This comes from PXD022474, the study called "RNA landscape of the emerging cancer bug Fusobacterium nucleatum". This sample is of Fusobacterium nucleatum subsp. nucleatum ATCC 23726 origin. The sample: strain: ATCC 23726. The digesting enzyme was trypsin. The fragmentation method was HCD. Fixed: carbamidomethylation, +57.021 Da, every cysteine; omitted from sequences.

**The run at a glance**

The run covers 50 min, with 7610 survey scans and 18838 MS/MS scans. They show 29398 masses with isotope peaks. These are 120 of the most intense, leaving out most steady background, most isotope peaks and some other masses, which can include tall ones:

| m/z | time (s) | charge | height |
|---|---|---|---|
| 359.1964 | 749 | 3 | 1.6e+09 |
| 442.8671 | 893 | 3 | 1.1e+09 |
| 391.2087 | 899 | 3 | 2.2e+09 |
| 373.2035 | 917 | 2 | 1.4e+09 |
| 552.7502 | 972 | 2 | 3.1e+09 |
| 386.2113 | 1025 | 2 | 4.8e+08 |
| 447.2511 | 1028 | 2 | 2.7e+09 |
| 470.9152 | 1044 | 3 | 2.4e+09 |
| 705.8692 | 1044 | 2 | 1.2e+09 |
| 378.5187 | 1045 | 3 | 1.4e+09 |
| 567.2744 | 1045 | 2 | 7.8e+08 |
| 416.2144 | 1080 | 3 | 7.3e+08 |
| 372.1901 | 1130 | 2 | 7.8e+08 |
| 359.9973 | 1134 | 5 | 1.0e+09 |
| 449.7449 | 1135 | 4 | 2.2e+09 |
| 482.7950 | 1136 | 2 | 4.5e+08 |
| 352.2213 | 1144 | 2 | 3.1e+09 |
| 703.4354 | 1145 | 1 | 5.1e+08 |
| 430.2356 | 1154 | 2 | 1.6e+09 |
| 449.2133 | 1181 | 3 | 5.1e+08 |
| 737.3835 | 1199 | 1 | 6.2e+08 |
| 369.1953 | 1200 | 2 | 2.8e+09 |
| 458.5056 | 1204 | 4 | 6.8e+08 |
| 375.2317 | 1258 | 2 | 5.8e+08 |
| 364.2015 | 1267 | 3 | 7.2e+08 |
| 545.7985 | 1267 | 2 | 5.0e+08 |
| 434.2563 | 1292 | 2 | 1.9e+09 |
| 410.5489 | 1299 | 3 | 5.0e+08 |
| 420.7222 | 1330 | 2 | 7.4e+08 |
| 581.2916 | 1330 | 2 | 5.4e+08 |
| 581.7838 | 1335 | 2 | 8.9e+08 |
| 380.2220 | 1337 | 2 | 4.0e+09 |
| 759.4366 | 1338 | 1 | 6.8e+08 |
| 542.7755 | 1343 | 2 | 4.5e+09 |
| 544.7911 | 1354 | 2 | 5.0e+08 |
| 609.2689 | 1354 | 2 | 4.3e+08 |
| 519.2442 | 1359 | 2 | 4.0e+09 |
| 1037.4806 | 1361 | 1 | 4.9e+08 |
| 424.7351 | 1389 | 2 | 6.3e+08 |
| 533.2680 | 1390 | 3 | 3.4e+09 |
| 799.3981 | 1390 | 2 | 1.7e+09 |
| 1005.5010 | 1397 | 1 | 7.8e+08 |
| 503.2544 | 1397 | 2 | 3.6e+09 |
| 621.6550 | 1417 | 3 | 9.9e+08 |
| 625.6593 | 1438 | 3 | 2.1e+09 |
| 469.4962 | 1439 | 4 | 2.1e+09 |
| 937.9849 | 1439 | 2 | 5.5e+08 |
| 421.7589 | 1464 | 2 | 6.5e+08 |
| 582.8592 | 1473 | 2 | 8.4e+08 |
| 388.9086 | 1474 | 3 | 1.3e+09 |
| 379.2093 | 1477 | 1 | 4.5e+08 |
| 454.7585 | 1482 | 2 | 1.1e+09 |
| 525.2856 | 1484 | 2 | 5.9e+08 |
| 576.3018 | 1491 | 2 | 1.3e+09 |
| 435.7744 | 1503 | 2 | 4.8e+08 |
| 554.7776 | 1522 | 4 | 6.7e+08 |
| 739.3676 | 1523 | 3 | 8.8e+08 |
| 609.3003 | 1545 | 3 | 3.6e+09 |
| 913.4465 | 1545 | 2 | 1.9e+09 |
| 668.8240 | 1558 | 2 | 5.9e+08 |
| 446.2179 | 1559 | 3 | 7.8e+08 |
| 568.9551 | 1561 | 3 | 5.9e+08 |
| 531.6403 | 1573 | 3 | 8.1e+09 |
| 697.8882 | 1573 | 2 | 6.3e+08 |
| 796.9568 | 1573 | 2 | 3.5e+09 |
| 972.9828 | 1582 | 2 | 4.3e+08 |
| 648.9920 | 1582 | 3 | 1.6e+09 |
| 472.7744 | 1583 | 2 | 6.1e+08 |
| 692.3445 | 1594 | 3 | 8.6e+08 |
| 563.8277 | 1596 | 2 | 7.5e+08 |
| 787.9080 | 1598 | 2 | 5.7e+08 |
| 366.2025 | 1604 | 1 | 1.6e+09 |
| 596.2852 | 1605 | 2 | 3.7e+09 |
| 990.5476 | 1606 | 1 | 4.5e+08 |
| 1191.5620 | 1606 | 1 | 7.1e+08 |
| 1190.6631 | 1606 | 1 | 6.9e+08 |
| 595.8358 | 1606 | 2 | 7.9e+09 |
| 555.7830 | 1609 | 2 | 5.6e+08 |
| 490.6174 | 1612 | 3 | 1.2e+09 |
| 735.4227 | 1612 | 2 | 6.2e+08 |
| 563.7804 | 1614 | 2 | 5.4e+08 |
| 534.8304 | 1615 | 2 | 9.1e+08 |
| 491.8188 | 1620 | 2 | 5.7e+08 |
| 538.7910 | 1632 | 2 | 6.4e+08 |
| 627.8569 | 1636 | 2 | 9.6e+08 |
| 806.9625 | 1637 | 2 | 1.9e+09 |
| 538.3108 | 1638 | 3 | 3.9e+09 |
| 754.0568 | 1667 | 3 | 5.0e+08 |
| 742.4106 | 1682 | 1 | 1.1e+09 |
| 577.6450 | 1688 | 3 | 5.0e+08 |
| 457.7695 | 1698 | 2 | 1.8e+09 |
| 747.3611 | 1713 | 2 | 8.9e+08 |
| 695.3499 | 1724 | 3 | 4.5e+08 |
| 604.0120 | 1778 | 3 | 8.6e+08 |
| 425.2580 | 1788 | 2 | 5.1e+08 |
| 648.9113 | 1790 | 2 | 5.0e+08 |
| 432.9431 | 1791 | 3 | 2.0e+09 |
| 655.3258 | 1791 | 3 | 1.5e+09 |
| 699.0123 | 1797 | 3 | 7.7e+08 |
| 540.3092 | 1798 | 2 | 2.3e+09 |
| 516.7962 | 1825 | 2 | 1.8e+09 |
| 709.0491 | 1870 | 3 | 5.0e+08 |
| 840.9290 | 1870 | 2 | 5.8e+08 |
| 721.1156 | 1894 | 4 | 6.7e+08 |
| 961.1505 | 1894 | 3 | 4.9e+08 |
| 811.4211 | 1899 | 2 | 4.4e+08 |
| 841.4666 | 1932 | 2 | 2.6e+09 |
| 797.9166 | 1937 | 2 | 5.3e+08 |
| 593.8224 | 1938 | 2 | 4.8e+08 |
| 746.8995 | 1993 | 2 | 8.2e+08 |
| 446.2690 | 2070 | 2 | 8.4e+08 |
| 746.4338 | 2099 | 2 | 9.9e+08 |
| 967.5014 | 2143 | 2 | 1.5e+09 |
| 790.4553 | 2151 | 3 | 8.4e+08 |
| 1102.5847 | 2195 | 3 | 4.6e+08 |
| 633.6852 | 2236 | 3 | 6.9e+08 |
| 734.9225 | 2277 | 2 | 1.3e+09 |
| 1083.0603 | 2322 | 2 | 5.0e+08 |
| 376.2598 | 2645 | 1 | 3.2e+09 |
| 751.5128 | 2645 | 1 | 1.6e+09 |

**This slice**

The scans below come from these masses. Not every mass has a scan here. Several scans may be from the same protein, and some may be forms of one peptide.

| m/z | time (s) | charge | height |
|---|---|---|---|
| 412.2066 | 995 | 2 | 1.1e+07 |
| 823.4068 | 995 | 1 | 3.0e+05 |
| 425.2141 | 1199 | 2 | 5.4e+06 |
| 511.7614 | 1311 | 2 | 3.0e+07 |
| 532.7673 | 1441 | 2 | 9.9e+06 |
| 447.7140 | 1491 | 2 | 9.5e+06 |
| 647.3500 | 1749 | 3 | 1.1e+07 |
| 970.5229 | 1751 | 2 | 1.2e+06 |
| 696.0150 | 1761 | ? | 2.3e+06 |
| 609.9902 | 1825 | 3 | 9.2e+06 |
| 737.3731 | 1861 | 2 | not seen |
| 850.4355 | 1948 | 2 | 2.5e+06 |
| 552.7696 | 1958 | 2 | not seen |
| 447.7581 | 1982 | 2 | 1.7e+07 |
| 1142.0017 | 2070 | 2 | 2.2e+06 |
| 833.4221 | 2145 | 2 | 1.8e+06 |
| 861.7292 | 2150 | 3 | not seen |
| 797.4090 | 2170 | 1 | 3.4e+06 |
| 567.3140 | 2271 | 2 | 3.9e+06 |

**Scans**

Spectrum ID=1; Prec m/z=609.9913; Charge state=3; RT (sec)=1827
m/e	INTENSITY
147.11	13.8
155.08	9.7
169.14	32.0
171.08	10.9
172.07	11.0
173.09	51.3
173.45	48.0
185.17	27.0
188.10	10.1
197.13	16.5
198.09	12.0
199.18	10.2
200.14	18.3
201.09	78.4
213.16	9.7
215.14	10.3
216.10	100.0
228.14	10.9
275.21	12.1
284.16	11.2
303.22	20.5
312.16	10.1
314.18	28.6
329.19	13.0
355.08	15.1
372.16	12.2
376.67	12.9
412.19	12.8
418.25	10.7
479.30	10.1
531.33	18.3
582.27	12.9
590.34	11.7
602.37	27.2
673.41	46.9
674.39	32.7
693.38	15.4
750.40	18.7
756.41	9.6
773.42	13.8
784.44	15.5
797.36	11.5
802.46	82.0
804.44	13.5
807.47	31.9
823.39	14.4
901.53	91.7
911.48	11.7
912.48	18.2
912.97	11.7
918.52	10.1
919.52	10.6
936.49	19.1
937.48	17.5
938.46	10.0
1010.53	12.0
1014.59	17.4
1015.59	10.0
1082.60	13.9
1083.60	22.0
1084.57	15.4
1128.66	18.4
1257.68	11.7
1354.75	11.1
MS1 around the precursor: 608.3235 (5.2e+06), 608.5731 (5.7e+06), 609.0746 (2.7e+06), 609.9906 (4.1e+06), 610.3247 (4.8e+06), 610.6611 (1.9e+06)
Suggested sequence: TNINGAENIVEAAIDRK
Probability correct: 99%
Protein: UDP-N-acetylglucosamine 4,6-dehydratase (pseB, D5RFG3)
Peak identities:
216.10: b2
901.53: y8
802.46: y7
201.09: int AE
173.09: int AE-CO
673.41: y6
602.37: y5
185.17: int IV-CO
303.22: y2
750.40: y14²⁺
1128.66: y10
531.33: y4
200.14: int NI-CO
1014.59: y9
784.44: y7-H2O
693.38: y13²⁺
147.11: y1
329.19: b3
198.09: b2-H2O
1257.68: y11
797.36: b8-NH3
172.07: int NG
228.14: int NI
418.25: y3
188.10: a2
312.16: b3-NH3
213.16: int IV

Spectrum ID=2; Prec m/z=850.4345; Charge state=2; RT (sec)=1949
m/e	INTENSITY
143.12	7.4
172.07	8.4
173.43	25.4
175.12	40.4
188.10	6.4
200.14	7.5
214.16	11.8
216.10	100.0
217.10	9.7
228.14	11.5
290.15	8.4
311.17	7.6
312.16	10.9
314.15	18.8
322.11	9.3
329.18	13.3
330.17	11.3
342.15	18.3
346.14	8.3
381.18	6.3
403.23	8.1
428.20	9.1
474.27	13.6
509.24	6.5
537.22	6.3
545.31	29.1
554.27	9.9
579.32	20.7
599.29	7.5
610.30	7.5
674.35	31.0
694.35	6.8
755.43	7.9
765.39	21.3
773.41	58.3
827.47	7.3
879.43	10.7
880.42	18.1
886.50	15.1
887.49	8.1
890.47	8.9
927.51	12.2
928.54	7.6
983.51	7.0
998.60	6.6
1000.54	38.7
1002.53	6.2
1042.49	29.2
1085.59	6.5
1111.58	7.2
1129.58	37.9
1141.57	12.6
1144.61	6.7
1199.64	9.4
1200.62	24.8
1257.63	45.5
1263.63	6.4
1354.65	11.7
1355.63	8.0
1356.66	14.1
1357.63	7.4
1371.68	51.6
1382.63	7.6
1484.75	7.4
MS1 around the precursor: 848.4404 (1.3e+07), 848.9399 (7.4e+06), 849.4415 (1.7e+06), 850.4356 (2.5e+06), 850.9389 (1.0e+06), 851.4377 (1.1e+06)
Relative to scan 1, the neutral mass is about 128.10 Da lighter. Recurring here: that scan's b2 and b3. Shifted by that mass: that scan's y2 to 175.12 (y1 here), y3 to 290.15 (y2 here), y4 to 403.23 (y3 here), y5 to 474.27 (y4 here), y6 to 545.31 (y5 here).
Suggested sequence: TNINGAENIVEAAIDR
Probability correct: 99%
Protein: UDP-N-acetylglucosamine 4,6-dehydratase (pseB, D5RFG3)
Peak identities:
216.10: b2
773.41: y7
1371.68: y13
1257.63: y12
175.12: y1
1000.54: y9
1129.58: y10
674.35: y6
545.31: y5
1200.62: y11
886.50: y8
474.27: y4
329.18: b3
1354.65: y13-NH3
228.14: int NI
312.16: b3-NH3
554.27: b6-NH3
290.15: y2
172.07: int NG
403.23: y3
311.17: b3-H2O
200.14: int NI-CO
1484.75: y14
1111.58: y10-H2O
983.51: y9-NH3
188.10: a2

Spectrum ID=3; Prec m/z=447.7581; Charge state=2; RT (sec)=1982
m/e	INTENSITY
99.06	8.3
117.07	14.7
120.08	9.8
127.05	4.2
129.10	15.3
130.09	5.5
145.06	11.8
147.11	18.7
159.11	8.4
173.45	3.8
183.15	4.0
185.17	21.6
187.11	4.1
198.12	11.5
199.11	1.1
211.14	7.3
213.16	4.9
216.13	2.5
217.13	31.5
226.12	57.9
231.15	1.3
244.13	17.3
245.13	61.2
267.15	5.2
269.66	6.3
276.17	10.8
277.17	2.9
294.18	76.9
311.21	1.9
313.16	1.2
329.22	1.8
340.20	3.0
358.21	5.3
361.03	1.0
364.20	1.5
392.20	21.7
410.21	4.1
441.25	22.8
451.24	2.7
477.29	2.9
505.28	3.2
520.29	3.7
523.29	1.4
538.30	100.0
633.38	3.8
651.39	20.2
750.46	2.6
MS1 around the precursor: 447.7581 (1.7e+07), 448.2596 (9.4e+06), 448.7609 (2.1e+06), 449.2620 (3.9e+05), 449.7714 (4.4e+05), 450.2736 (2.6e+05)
Suggested sequence: GSVIPFFK
Probability correct: 99%
Protein: UDP-N-acetylglucosamine 4,6-dehydratase (pseB, D5RFG3)
Peak identities:
538.30: y4
294.18: y2
245.13: int PF
226.12: b3-H2O
217.13: int PF-CO
441.25: y3
392.20: int PFF
185.17: int VI-CO
651.39: y5
147.11: y1
244.13: b3
129.10: y1-H2O
117.07: a2
145.06: b2
276.17: y2-H2O
120.08: immonium F
159.11: int SV-CO
211.14: int IP
269.66: y4²⁺
130.09: y1-NH3
358.21: int IPF
213.16: int VI
127.05: b2-H2O
187.11: int SV
183.15: int IP-CO
520.29: y4-H2O
505.28: int IPFF
750.46: y6
216.13: a3

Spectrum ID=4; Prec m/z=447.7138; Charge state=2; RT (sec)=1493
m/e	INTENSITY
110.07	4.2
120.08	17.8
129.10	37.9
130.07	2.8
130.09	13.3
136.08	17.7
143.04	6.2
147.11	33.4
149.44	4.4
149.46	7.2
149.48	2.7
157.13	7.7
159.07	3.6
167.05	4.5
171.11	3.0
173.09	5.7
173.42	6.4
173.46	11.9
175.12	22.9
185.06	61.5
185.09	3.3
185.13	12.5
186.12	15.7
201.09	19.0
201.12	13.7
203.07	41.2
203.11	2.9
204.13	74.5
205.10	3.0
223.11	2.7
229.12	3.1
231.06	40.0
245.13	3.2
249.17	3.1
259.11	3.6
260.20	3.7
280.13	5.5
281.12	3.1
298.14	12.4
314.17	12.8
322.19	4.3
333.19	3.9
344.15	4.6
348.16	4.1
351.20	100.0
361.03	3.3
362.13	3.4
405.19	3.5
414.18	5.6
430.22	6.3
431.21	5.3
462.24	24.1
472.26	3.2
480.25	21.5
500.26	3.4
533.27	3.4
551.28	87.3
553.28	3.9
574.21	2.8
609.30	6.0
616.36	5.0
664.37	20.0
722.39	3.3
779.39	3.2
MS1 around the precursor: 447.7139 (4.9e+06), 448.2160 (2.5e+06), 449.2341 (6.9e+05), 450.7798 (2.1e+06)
Suggested sequence: DDIAEFGK
Probability correct: 99%
Protein: Galactokinase (galK, Q8RHD0)
Peak identities:
351.20: y3
551.28: y5
204.13: y2
203.07: a2
231.06: b2
129.10: y1-H2O
147.11: y1
462.24: y4-H2O
480.25: y4
664.37: y6
201.09: int AE
120.08: immonium F
186.12: y2-H2O
201.12: int DI-CO
130.09: y1-NH3
314.17: int IAE
185.13: int IA
157.13: int IA-CO
173.09: int AE-CO
344.15: b3
348.16: int AEF
333.19: y3-H2O
533.27: y5-H2O
779.39: y7
229.12: int DI
205.10: int FG

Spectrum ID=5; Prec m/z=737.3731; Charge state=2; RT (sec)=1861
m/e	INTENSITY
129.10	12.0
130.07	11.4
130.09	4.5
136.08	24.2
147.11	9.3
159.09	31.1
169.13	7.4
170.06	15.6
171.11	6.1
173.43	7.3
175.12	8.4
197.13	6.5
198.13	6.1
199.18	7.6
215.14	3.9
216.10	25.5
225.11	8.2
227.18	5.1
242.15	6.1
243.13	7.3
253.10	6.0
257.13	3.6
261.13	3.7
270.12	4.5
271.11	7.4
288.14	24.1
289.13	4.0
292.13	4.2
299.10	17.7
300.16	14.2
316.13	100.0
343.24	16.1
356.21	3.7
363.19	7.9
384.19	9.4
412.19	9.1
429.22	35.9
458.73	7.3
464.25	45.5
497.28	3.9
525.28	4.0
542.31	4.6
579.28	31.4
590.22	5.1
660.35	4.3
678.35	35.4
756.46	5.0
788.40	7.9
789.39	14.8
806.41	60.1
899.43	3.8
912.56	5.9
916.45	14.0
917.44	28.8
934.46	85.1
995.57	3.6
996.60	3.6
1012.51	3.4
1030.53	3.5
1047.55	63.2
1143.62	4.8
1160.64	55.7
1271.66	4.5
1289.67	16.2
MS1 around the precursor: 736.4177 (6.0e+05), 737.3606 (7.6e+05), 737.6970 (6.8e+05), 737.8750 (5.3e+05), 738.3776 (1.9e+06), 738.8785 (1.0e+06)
Suggested sequence: no peptide assigned

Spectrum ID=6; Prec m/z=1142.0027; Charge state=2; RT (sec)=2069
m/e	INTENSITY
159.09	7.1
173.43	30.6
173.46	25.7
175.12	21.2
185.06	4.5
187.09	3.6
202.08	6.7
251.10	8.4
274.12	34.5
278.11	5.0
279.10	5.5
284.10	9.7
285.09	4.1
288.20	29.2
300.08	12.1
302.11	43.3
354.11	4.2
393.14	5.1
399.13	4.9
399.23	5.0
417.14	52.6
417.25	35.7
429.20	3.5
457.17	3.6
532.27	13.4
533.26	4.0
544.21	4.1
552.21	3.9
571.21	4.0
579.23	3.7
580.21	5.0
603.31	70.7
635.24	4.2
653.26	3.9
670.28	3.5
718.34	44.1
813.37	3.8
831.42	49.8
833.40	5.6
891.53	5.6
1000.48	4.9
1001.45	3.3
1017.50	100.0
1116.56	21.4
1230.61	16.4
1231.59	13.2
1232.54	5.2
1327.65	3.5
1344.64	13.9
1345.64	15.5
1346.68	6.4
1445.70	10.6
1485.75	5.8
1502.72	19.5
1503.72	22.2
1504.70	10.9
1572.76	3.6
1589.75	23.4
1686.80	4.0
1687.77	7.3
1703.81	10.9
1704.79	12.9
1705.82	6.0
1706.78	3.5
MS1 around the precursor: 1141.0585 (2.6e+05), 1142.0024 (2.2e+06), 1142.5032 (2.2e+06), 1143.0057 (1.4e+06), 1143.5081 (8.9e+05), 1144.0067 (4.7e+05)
Suggested sequence: DWDYNSGTNNVWLDADELR
Probability correct: 99%
Protein: UDP-N-acetylglucosamine 4,6-dehydratase (pseB, D5RFG3)
Peak identities:
1017.50: y8
603.31: y5
417.14: b3
831.42: y7
718.34: y6
302.11: b2
417.25: y3
274.12: a2
288.20: y2
1589.75: y14
1503.72: y13 13C
1116.56: y9
175.12: y1
1502.72: y13
1230.61: y10
1345.64: y11 13C
1344.64: y11
532.27: y4
1703.81: y15
1445.70: y12
284.10: b2-H2O
159.09: immonium W
202.08: int NS
393.14: int DYN
278.11: int YN
399.23: y3-H2O
580.21: b4
1000.48: y8-NH3
399.13: b3-H2O
552.21: a4
429.20: int ADEL
1327.65: y11-NH3

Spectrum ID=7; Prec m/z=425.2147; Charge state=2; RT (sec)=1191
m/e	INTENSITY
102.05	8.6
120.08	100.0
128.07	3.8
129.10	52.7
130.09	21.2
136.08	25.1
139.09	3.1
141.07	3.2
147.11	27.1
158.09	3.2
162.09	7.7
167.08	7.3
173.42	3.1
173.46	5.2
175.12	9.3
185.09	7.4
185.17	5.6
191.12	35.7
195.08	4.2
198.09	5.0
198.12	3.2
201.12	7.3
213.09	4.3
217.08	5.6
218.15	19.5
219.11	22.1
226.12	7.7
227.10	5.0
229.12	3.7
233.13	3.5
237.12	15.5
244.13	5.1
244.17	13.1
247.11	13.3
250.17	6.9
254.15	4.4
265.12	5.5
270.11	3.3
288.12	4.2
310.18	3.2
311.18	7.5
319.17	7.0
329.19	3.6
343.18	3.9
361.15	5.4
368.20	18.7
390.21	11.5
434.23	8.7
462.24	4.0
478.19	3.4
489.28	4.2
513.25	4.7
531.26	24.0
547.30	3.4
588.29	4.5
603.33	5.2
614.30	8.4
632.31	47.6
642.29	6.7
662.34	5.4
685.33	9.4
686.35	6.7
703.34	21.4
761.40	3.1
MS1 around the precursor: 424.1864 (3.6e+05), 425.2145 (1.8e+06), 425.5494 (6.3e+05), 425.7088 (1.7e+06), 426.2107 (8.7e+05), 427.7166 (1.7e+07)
Suggested sequence: (+26.02)-YGNVAGSR
Probability correct: 80%
Protein: UDP-N-acetylglucosamine 4,6-dehydratase (pseB, D5RFG3), if the peptide is right
Peak identities:
136.08: immonium Y
531.26: b5
219.11: a2
247.11: b2
390.21: y4
175.12: y1
162.09: a1
319.17: y3
361.15: b3
603.33: y6
513.25: b5-H2O
588.29: b6
489.28: y5
158.09: y1-NH3

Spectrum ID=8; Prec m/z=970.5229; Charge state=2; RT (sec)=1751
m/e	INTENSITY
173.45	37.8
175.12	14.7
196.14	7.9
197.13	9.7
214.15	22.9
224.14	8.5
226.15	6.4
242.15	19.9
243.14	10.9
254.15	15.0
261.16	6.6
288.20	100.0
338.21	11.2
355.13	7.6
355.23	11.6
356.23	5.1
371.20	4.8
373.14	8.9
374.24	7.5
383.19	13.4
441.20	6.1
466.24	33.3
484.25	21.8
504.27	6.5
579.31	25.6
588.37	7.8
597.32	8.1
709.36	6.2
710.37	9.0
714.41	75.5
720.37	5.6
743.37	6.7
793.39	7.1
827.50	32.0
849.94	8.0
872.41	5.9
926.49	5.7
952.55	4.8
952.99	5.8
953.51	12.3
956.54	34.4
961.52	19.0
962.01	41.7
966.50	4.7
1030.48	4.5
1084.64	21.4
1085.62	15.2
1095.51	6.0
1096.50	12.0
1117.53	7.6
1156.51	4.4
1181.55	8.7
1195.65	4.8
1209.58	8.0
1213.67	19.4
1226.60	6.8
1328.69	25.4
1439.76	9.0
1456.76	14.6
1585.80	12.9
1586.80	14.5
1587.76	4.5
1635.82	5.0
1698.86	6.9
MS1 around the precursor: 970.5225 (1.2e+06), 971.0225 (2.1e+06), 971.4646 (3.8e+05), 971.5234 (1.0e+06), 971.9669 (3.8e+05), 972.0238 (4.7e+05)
Suggested sequence: QLLEQDEKELPITDLR
Probability correct: 99%
Protein: UDP-N-acetylglucosamine 4,6-dehydratase (pseB, D5RFG3)
Peak identities:
288.20: y2
714.41: y6
962.01: prec-NH3²⁺
956.54: y8
827.50: y7
1328.69: y11
214.15: a2
484.25: b8-NH3²⁺
1084.64: y9
242.15: b2
1213.67: y10
961.52: prec-H2O²⁺
175.12: y1
1456.76: y12
1586.80: y13 13C
1585.80: y13
1096.50: b9-NH3
355.23: b3
338.21: b3-NH3
710.37: b12-NH3²⁺
1439.76: y12-NH3
224.14: b2-H2O
849.94: y14²⁺
1209.58: b10-NH3
793.39: y13²⁺
1698.86: y14
504.27: y4
709.36: b6-H2O
720.37: y12-NH3²⁺
1635.82: b14-NH3
1195.65: y10-H2O
966.50: b8-H2O

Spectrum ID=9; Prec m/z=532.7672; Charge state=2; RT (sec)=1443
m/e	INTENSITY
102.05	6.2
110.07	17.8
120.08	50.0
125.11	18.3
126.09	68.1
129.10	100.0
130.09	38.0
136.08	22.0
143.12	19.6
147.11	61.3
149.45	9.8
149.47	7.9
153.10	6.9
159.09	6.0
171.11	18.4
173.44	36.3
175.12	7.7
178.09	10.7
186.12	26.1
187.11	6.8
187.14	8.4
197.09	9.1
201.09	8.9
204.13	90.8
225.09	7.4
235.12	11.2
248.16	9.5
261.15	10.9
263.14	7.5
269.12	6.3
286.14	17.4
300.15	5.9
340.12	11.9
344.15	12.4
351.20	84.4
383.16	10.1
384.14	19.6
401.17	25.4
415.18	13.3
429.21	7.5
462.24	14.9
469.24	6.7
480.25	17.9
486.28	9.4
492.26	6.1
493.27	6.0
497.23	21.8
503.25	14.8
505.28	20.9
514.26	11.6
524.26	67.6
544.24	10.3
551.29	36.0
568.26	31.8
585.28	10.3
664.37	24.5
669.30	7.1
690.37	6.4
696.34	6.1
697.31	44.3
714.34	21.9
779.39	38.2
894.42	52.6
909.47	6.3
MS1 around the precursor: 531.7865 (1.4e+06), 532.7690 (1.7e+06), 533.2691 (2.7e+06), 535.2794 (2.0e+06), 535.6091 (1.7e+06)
Compared with scan 4, this peptide measures about 170.11 Da heavier. Shared peaks include that scan's y1, y2, y3, y4, y5, y6 and y7. Moved by the same mass: that scan's b2 to 401.17 (b3 here), b3 to 514.26 (b4 here).
Suggested sequence: (+42.01)-KDDIAEFGK
Probability correct: 90%
Protein: Galactokinase (galK, Q8RHD0)
Peak identities:
129.10: y1-H2O
204.13: y2
351.20: y3
524.26: prec-NH3²⁺
147.11: y1
894.42: y8
120.08: immonium F
697.31: b6-NH3
779.39: y7
130.09: y1-NH3
551.29: y5
568.26: b5-NH3
186.12: y2-H2O
401.17: b3
664.37: y6
714.34: b6
497.23: b4-NH3
384.14: b3-NH3
143.12: a1
171.11: b1
480.25: y4
286.14: b2
462.24: y4-H2O
415.18: int DDIA
344.15: int DDI
514.26: b4
383.16: b3-H2O
201.09: int AE
187.11: y2-NH3
269.12: b2-NH3
102.05: immonium E

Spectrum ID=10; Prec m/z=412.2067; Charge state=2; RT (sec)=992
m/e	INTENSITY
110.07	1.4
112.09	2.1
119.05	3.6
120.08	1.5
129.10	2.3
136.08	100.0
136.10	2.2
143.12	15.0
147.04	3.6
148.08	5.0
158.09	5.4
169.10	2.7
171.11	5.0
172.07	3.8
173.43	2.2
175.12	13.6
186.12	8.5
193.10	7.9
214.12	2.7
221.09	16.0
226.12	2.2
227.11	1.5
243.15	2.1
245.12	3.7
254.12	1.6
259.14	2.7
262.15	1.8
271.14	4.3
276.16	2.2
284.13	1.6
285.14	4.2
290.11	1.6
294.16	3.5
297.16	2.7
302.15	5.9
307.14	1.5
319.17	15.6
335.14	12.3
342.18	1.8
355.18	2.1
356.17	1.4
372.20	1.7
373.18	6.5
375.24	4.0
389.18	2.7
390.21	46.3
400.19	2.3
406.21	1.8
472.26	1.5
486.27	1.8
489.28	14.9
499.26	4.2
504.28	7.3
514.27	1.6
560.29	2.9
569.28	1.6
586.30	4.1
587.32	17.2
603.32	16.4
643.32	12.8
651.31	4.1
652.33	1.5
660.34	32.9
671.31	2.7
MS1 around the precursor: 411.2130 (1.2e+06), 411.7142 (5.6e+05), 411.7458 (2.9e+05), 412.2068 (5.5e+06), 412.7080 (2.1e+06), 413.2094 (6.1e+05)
Suggested sequence: YGNVAGSR
Probability correct: 99%
Protein: UDP-N-acetylglucosamine 4,6-dehydratase (pseB, D5RFG3)
Peak identities:
136.08: immonium Y
390.21: y4
660.34: y7
603.32: y6
221.09: b2
319.17: y3
143.12: int VA-CO
489.28: y5
175.12: y1
643.32: y7-NH3
335.14: b3
186.12: int NV-CO
193.10: a2
373.18: y4-NH3
302.15: y3-NH3
158.09: y1-NH3
171.11: int VA
271.14: int GNV
586.30: y6-NH3
172.07: int GN
245.12: y2-NH3
214.12: int NV
112.09: immonium R-NH3
262.15: y2
372.20: y4-H2O
472.26: y5-NH3
307.14: a3

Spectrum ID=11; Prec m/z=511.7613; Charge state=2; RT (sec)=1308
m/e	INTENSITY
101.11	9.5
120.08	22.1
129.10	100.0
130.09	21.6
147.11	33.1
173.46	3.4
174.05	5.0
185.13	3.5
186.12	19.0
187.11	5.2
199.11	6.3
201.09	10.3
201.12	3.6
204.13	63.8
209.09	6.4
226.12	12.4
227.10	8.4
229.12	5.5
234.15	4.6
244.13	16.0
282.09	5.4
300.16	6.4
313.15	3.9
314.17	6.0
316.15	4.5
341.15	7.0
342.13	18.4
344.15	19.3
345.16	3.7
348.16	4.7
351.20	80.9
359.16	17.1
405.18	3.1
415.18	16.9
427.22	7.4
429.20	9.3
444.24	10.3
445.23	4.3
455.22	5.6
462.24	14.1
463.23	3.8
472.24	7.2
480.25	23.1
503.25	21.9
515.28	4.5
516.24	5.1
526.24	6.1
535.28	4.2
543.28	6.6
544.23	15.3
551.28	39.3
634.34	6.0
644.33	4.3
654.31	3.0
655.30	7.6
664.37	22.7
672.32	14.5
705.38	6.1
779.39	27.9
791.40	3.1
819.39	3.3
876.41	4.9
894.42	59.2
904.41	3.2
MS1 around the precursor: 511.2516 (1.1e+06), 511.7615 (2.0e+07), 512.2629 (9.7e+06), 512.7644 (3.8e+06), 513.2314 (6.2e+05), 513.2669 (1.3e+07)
Relative to scan 9, this peptide measures about 42.01 Da lighter. Recurring here: that scan's y1, y2, y3, y4, y5, y6, y7 and y8. Shifted by that mass: that scan's b2 to 244.13, b3 to 359.16, b4 to 472.24, b6 to 672.32.
Suggested sequence: KDDIAEFGK
Probability correct: 99%
Protein: Galactokinase (galK, Q8RHD0)
Peak identities:
129.10: y1-H2O
351.20: y3
204.13: y2
894.42: y8
551.28: y5
147.11: y1
779.39: y7
480.25: y4
664.37: y6
120.08: immonium F
503.25: prec-NH3²⁺
130.09: y1-NH3
344.15: int DDI
186.12: y2-H2O
342.13: b3-NH3
359.16: b3
415.18: int DDIA
244.13: b2
672.32: b6
462.24: y4-H2O
226.12: b2-H2O
201.09: int AE
444.24: a4
101.11: a1
429.20: int DIAE
227.10: b2-NH3
655.30: b6-NH3
472.24: b4
341.15: b3-H2O
543.28: b5
300.16: int DIA
314.17: int IAE
455.22: b4-NH3
229.12: int DI
187.11: y2-NH3
876.41: b8
348.16: int AEF
515.28: a5
644.33: a6
201.12: int DI-CO
185.13: int IA
819.39: b7
791.40: a7
405.18: int AEFG
654.31: b6-H2O

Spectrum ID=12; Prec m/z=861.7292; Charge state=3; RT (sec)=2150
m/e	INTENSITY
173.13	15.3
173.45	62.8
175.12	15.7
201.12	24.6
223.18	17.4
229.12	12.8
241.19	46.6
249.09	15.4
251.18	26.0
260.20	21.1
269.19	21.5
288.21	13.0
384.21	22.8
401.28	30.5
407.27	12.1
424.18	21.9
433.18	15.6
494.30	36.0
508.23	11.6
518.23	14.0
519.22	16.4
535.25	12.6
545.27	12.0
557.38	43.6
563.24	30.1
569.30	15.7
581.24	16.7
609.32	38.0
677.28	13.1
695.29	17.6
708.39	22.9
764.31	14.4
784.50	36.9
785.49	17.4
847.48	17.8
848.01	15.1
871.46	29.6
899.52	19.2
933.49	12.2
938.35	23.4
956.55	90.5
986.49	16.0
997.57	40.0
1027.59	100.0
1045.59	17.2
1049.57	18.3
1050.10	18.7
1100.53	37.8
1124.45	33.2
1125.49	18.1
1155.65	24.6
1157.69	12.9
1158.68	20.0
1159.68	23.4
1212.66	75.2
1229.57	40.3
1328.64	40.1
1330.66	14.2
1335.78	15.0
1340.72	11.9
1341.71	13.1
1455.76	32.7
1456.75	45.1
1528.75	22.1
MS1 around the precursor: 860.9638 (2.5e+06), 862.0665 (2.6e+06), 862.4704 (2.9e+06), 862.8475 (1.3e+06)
Suggested sequence: M(+15.99)TGAGFGGCTVSIVENDYVDSFIK
Probability correct: 99%
Protein: Galactokinase (galK, Q8RHD0)
Peak identities:
1229.57: y10
1328.64: y11
609.32: y5
1100.53: y9
494.30: y4
1124.45: b12-H2O
871.46: y7
938.35: b10-H2O
708.39: y6
1528.75: y13
260.20: y2
695.29: b8
581.24: b6
986.49: y8
249.09: b2
407.27: y3

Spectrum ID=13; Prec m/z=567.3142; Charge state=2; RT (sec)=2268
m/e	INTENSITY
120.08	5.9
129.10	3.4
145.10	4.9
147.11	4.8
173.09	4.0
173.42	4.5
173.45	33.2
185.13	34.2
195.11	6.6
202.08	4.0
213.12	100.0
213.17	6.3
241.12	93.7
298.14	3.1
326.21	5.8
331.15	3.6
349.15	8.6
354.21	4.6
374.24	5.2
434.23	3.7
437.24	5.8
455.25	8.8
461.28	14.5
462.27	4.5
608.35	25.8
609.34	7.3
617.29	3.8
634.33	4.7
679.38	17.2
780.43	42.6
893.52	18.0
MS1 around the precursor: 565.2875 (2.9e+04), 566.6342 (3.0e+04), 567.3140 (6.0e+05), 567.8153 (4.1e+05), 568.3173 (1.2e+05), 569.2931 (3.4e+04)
Suggested sequence: no confident match

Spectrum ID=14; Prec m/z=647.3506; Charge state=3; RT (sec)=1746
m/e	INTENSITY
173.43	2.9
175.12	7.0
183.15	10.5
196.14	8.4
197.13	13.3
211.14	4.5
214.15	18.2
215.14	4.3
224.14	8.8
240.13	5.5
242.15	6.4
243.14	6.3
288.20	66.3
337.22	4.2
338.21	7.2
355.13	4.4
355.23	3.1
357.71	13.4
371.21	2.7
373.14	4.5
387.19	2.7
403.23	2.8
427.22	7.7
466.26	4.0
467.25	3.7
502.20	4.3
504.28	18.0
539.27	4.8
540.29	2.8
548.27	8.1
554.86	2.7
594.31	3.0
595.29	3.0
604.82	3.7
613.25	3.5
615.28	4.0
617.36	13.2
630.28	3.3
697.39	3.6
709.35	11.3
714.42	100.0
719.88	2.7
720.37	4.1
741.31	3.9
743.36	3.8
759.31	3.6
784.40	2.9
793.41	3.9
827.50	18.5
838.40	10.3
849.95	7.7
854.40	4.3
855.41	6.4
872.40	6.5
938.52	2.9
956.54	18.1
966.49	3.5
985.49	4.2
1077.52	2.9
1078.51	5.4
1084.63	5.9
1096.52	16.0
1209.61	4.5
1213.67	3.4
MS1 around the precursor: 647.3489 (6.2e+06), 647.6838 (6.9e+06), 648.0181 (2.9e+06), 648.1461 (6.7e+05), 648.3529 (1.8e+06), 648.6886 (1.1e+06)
The same neutral mass as scan 8, in a different charge state and at about the same time. Recurring here: scan 8's y4, y6, y7, y8, y9, y10, y13²⁺ and y14²⁺.
Suggested sequence: QLLEQDEKELPITDLR
Probability correct: 99%
Protein: UDP-N-acetylglucosamine 4,6-dehydratase (pseB, D5RFG3)
Peak identities:
714.42: y6
288.20: y2
827.50: y7
214.15: a2
956.54: y8
504.28: y4
1096.52: b9-NH3
357.71: y6²⁺
617.36: y5
709.35: b6-H2O
183.15: int LP-CO
838.40: b7-H2O
224.14: b2-H2O
548.27: b9-H2O²⁺
849.95: y14²⁺
427.22: int PITD
338.21: b3-NH3
175.12: y1
242.15: b2
243.14: int LE
1084.63: y9
1209.61: b10-NH3
211.14: int LP
337.22: b3-H2O
720.37: y12-NH3²⁺
466.26: b4-H2O
793.41: y13²⁺
467.25: b4-NH3
604.82: b10-H2O²⁺
697.39: y6-NH3
966.49: b8-H2O
1213.67: y10
355.23: b3
784.40: y13-H2O²⁺
938.52: y8-H2O
403.23: y3
719.88: y12-H2O²⁺
387.19: int EKE

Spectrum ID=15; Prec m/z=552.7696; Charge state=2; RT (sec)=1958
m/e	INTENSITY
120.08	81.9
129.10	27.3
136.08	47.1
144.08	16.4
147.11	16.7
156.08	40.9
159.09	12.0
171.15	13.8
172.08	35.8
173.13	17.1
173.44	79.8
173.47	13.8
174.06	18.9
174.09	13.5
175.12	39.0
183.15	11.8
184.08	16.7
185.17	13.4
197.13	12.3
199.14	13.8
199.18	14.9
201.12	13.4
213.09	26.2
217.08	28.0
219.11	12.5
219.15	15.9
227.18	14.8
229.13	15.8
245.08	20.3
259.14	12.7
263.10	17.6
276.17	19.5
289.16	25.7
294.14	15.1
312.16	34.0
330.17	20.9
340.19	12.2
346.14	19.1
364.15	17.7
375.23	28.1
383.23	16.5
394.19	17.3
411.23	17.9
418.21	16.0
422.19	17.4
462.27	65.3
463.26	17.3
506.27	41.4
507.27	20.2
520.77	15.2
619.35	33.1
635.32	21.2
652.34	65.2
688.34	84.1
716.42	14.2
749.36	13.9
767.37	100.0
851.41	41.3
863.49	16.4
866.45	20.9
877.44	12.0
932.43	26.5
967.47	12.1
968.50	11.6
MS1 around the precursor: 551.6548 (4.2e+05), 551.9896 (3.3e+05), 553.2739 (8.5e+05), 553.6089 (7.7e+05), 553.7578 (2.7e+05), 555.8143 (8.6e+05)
Suggested sequence: no reliable match

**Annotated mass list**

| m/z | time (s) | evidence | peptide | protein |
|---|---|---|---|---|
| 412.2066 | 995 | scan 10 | YGNVAGSR | pseB |
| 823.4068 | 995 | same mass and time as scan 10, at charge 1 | YGNVAGSR | pseB |
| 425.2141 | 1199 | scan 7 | (+26.02)-YGNVAGSR (uncertain) | pseB, if the peptide is right |
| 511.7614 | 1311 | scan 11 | KDDIAEFGK | galK |
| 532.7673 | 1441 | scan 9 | (+42.01)-KDDIAEFGK | galK |
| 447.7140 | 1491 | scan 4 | DDIAEFGK | galK |
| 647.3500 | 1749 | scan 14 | QLLEQDEKELPITDLR | pseB |
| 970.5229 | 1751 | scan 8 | QLLEQDEKELPITDLR | pseB |
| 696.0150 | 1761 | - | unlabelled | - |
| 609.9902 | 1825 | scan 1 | TNINGAENIVEAAIDRK | pseB |
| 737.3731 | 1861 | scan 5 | unlabelled | - |
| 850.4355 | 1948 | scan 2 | TNINGAENIVEAAIDR | pseB |
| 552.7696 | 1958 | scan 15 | unlabelled | - |
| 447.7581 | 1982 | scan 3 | GSVIPFFK | pseB |
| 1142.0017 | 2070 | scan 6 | DWDYNSGTNNVWLDADELR | pseB |
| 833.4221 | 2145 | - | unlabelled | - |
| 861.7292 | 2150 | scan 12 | M(+15.99)TGAGFGGCTVSIVENDYVDSFIK | galK |
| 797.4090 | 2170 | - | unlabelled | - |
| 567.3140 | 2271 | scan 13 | unlabelled | - |

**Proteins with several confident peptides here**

- Scans 1, 2, 3, 6, 8, 10 and 14: 6 peptides of UDP-N-acetylglucosamine 4,6-dehydratase (pseB, D5RFG3). These scans cover residues 107-123, 172-203 and 308-326 of its 336 residues. Scan 7 may belong here too.
- Scans 4, 9, 11 and 12: 3 peptides of Galactokinase (galK, Q8RHD0). These scans cover residues 291-299 and 337-360 of its 389 residues.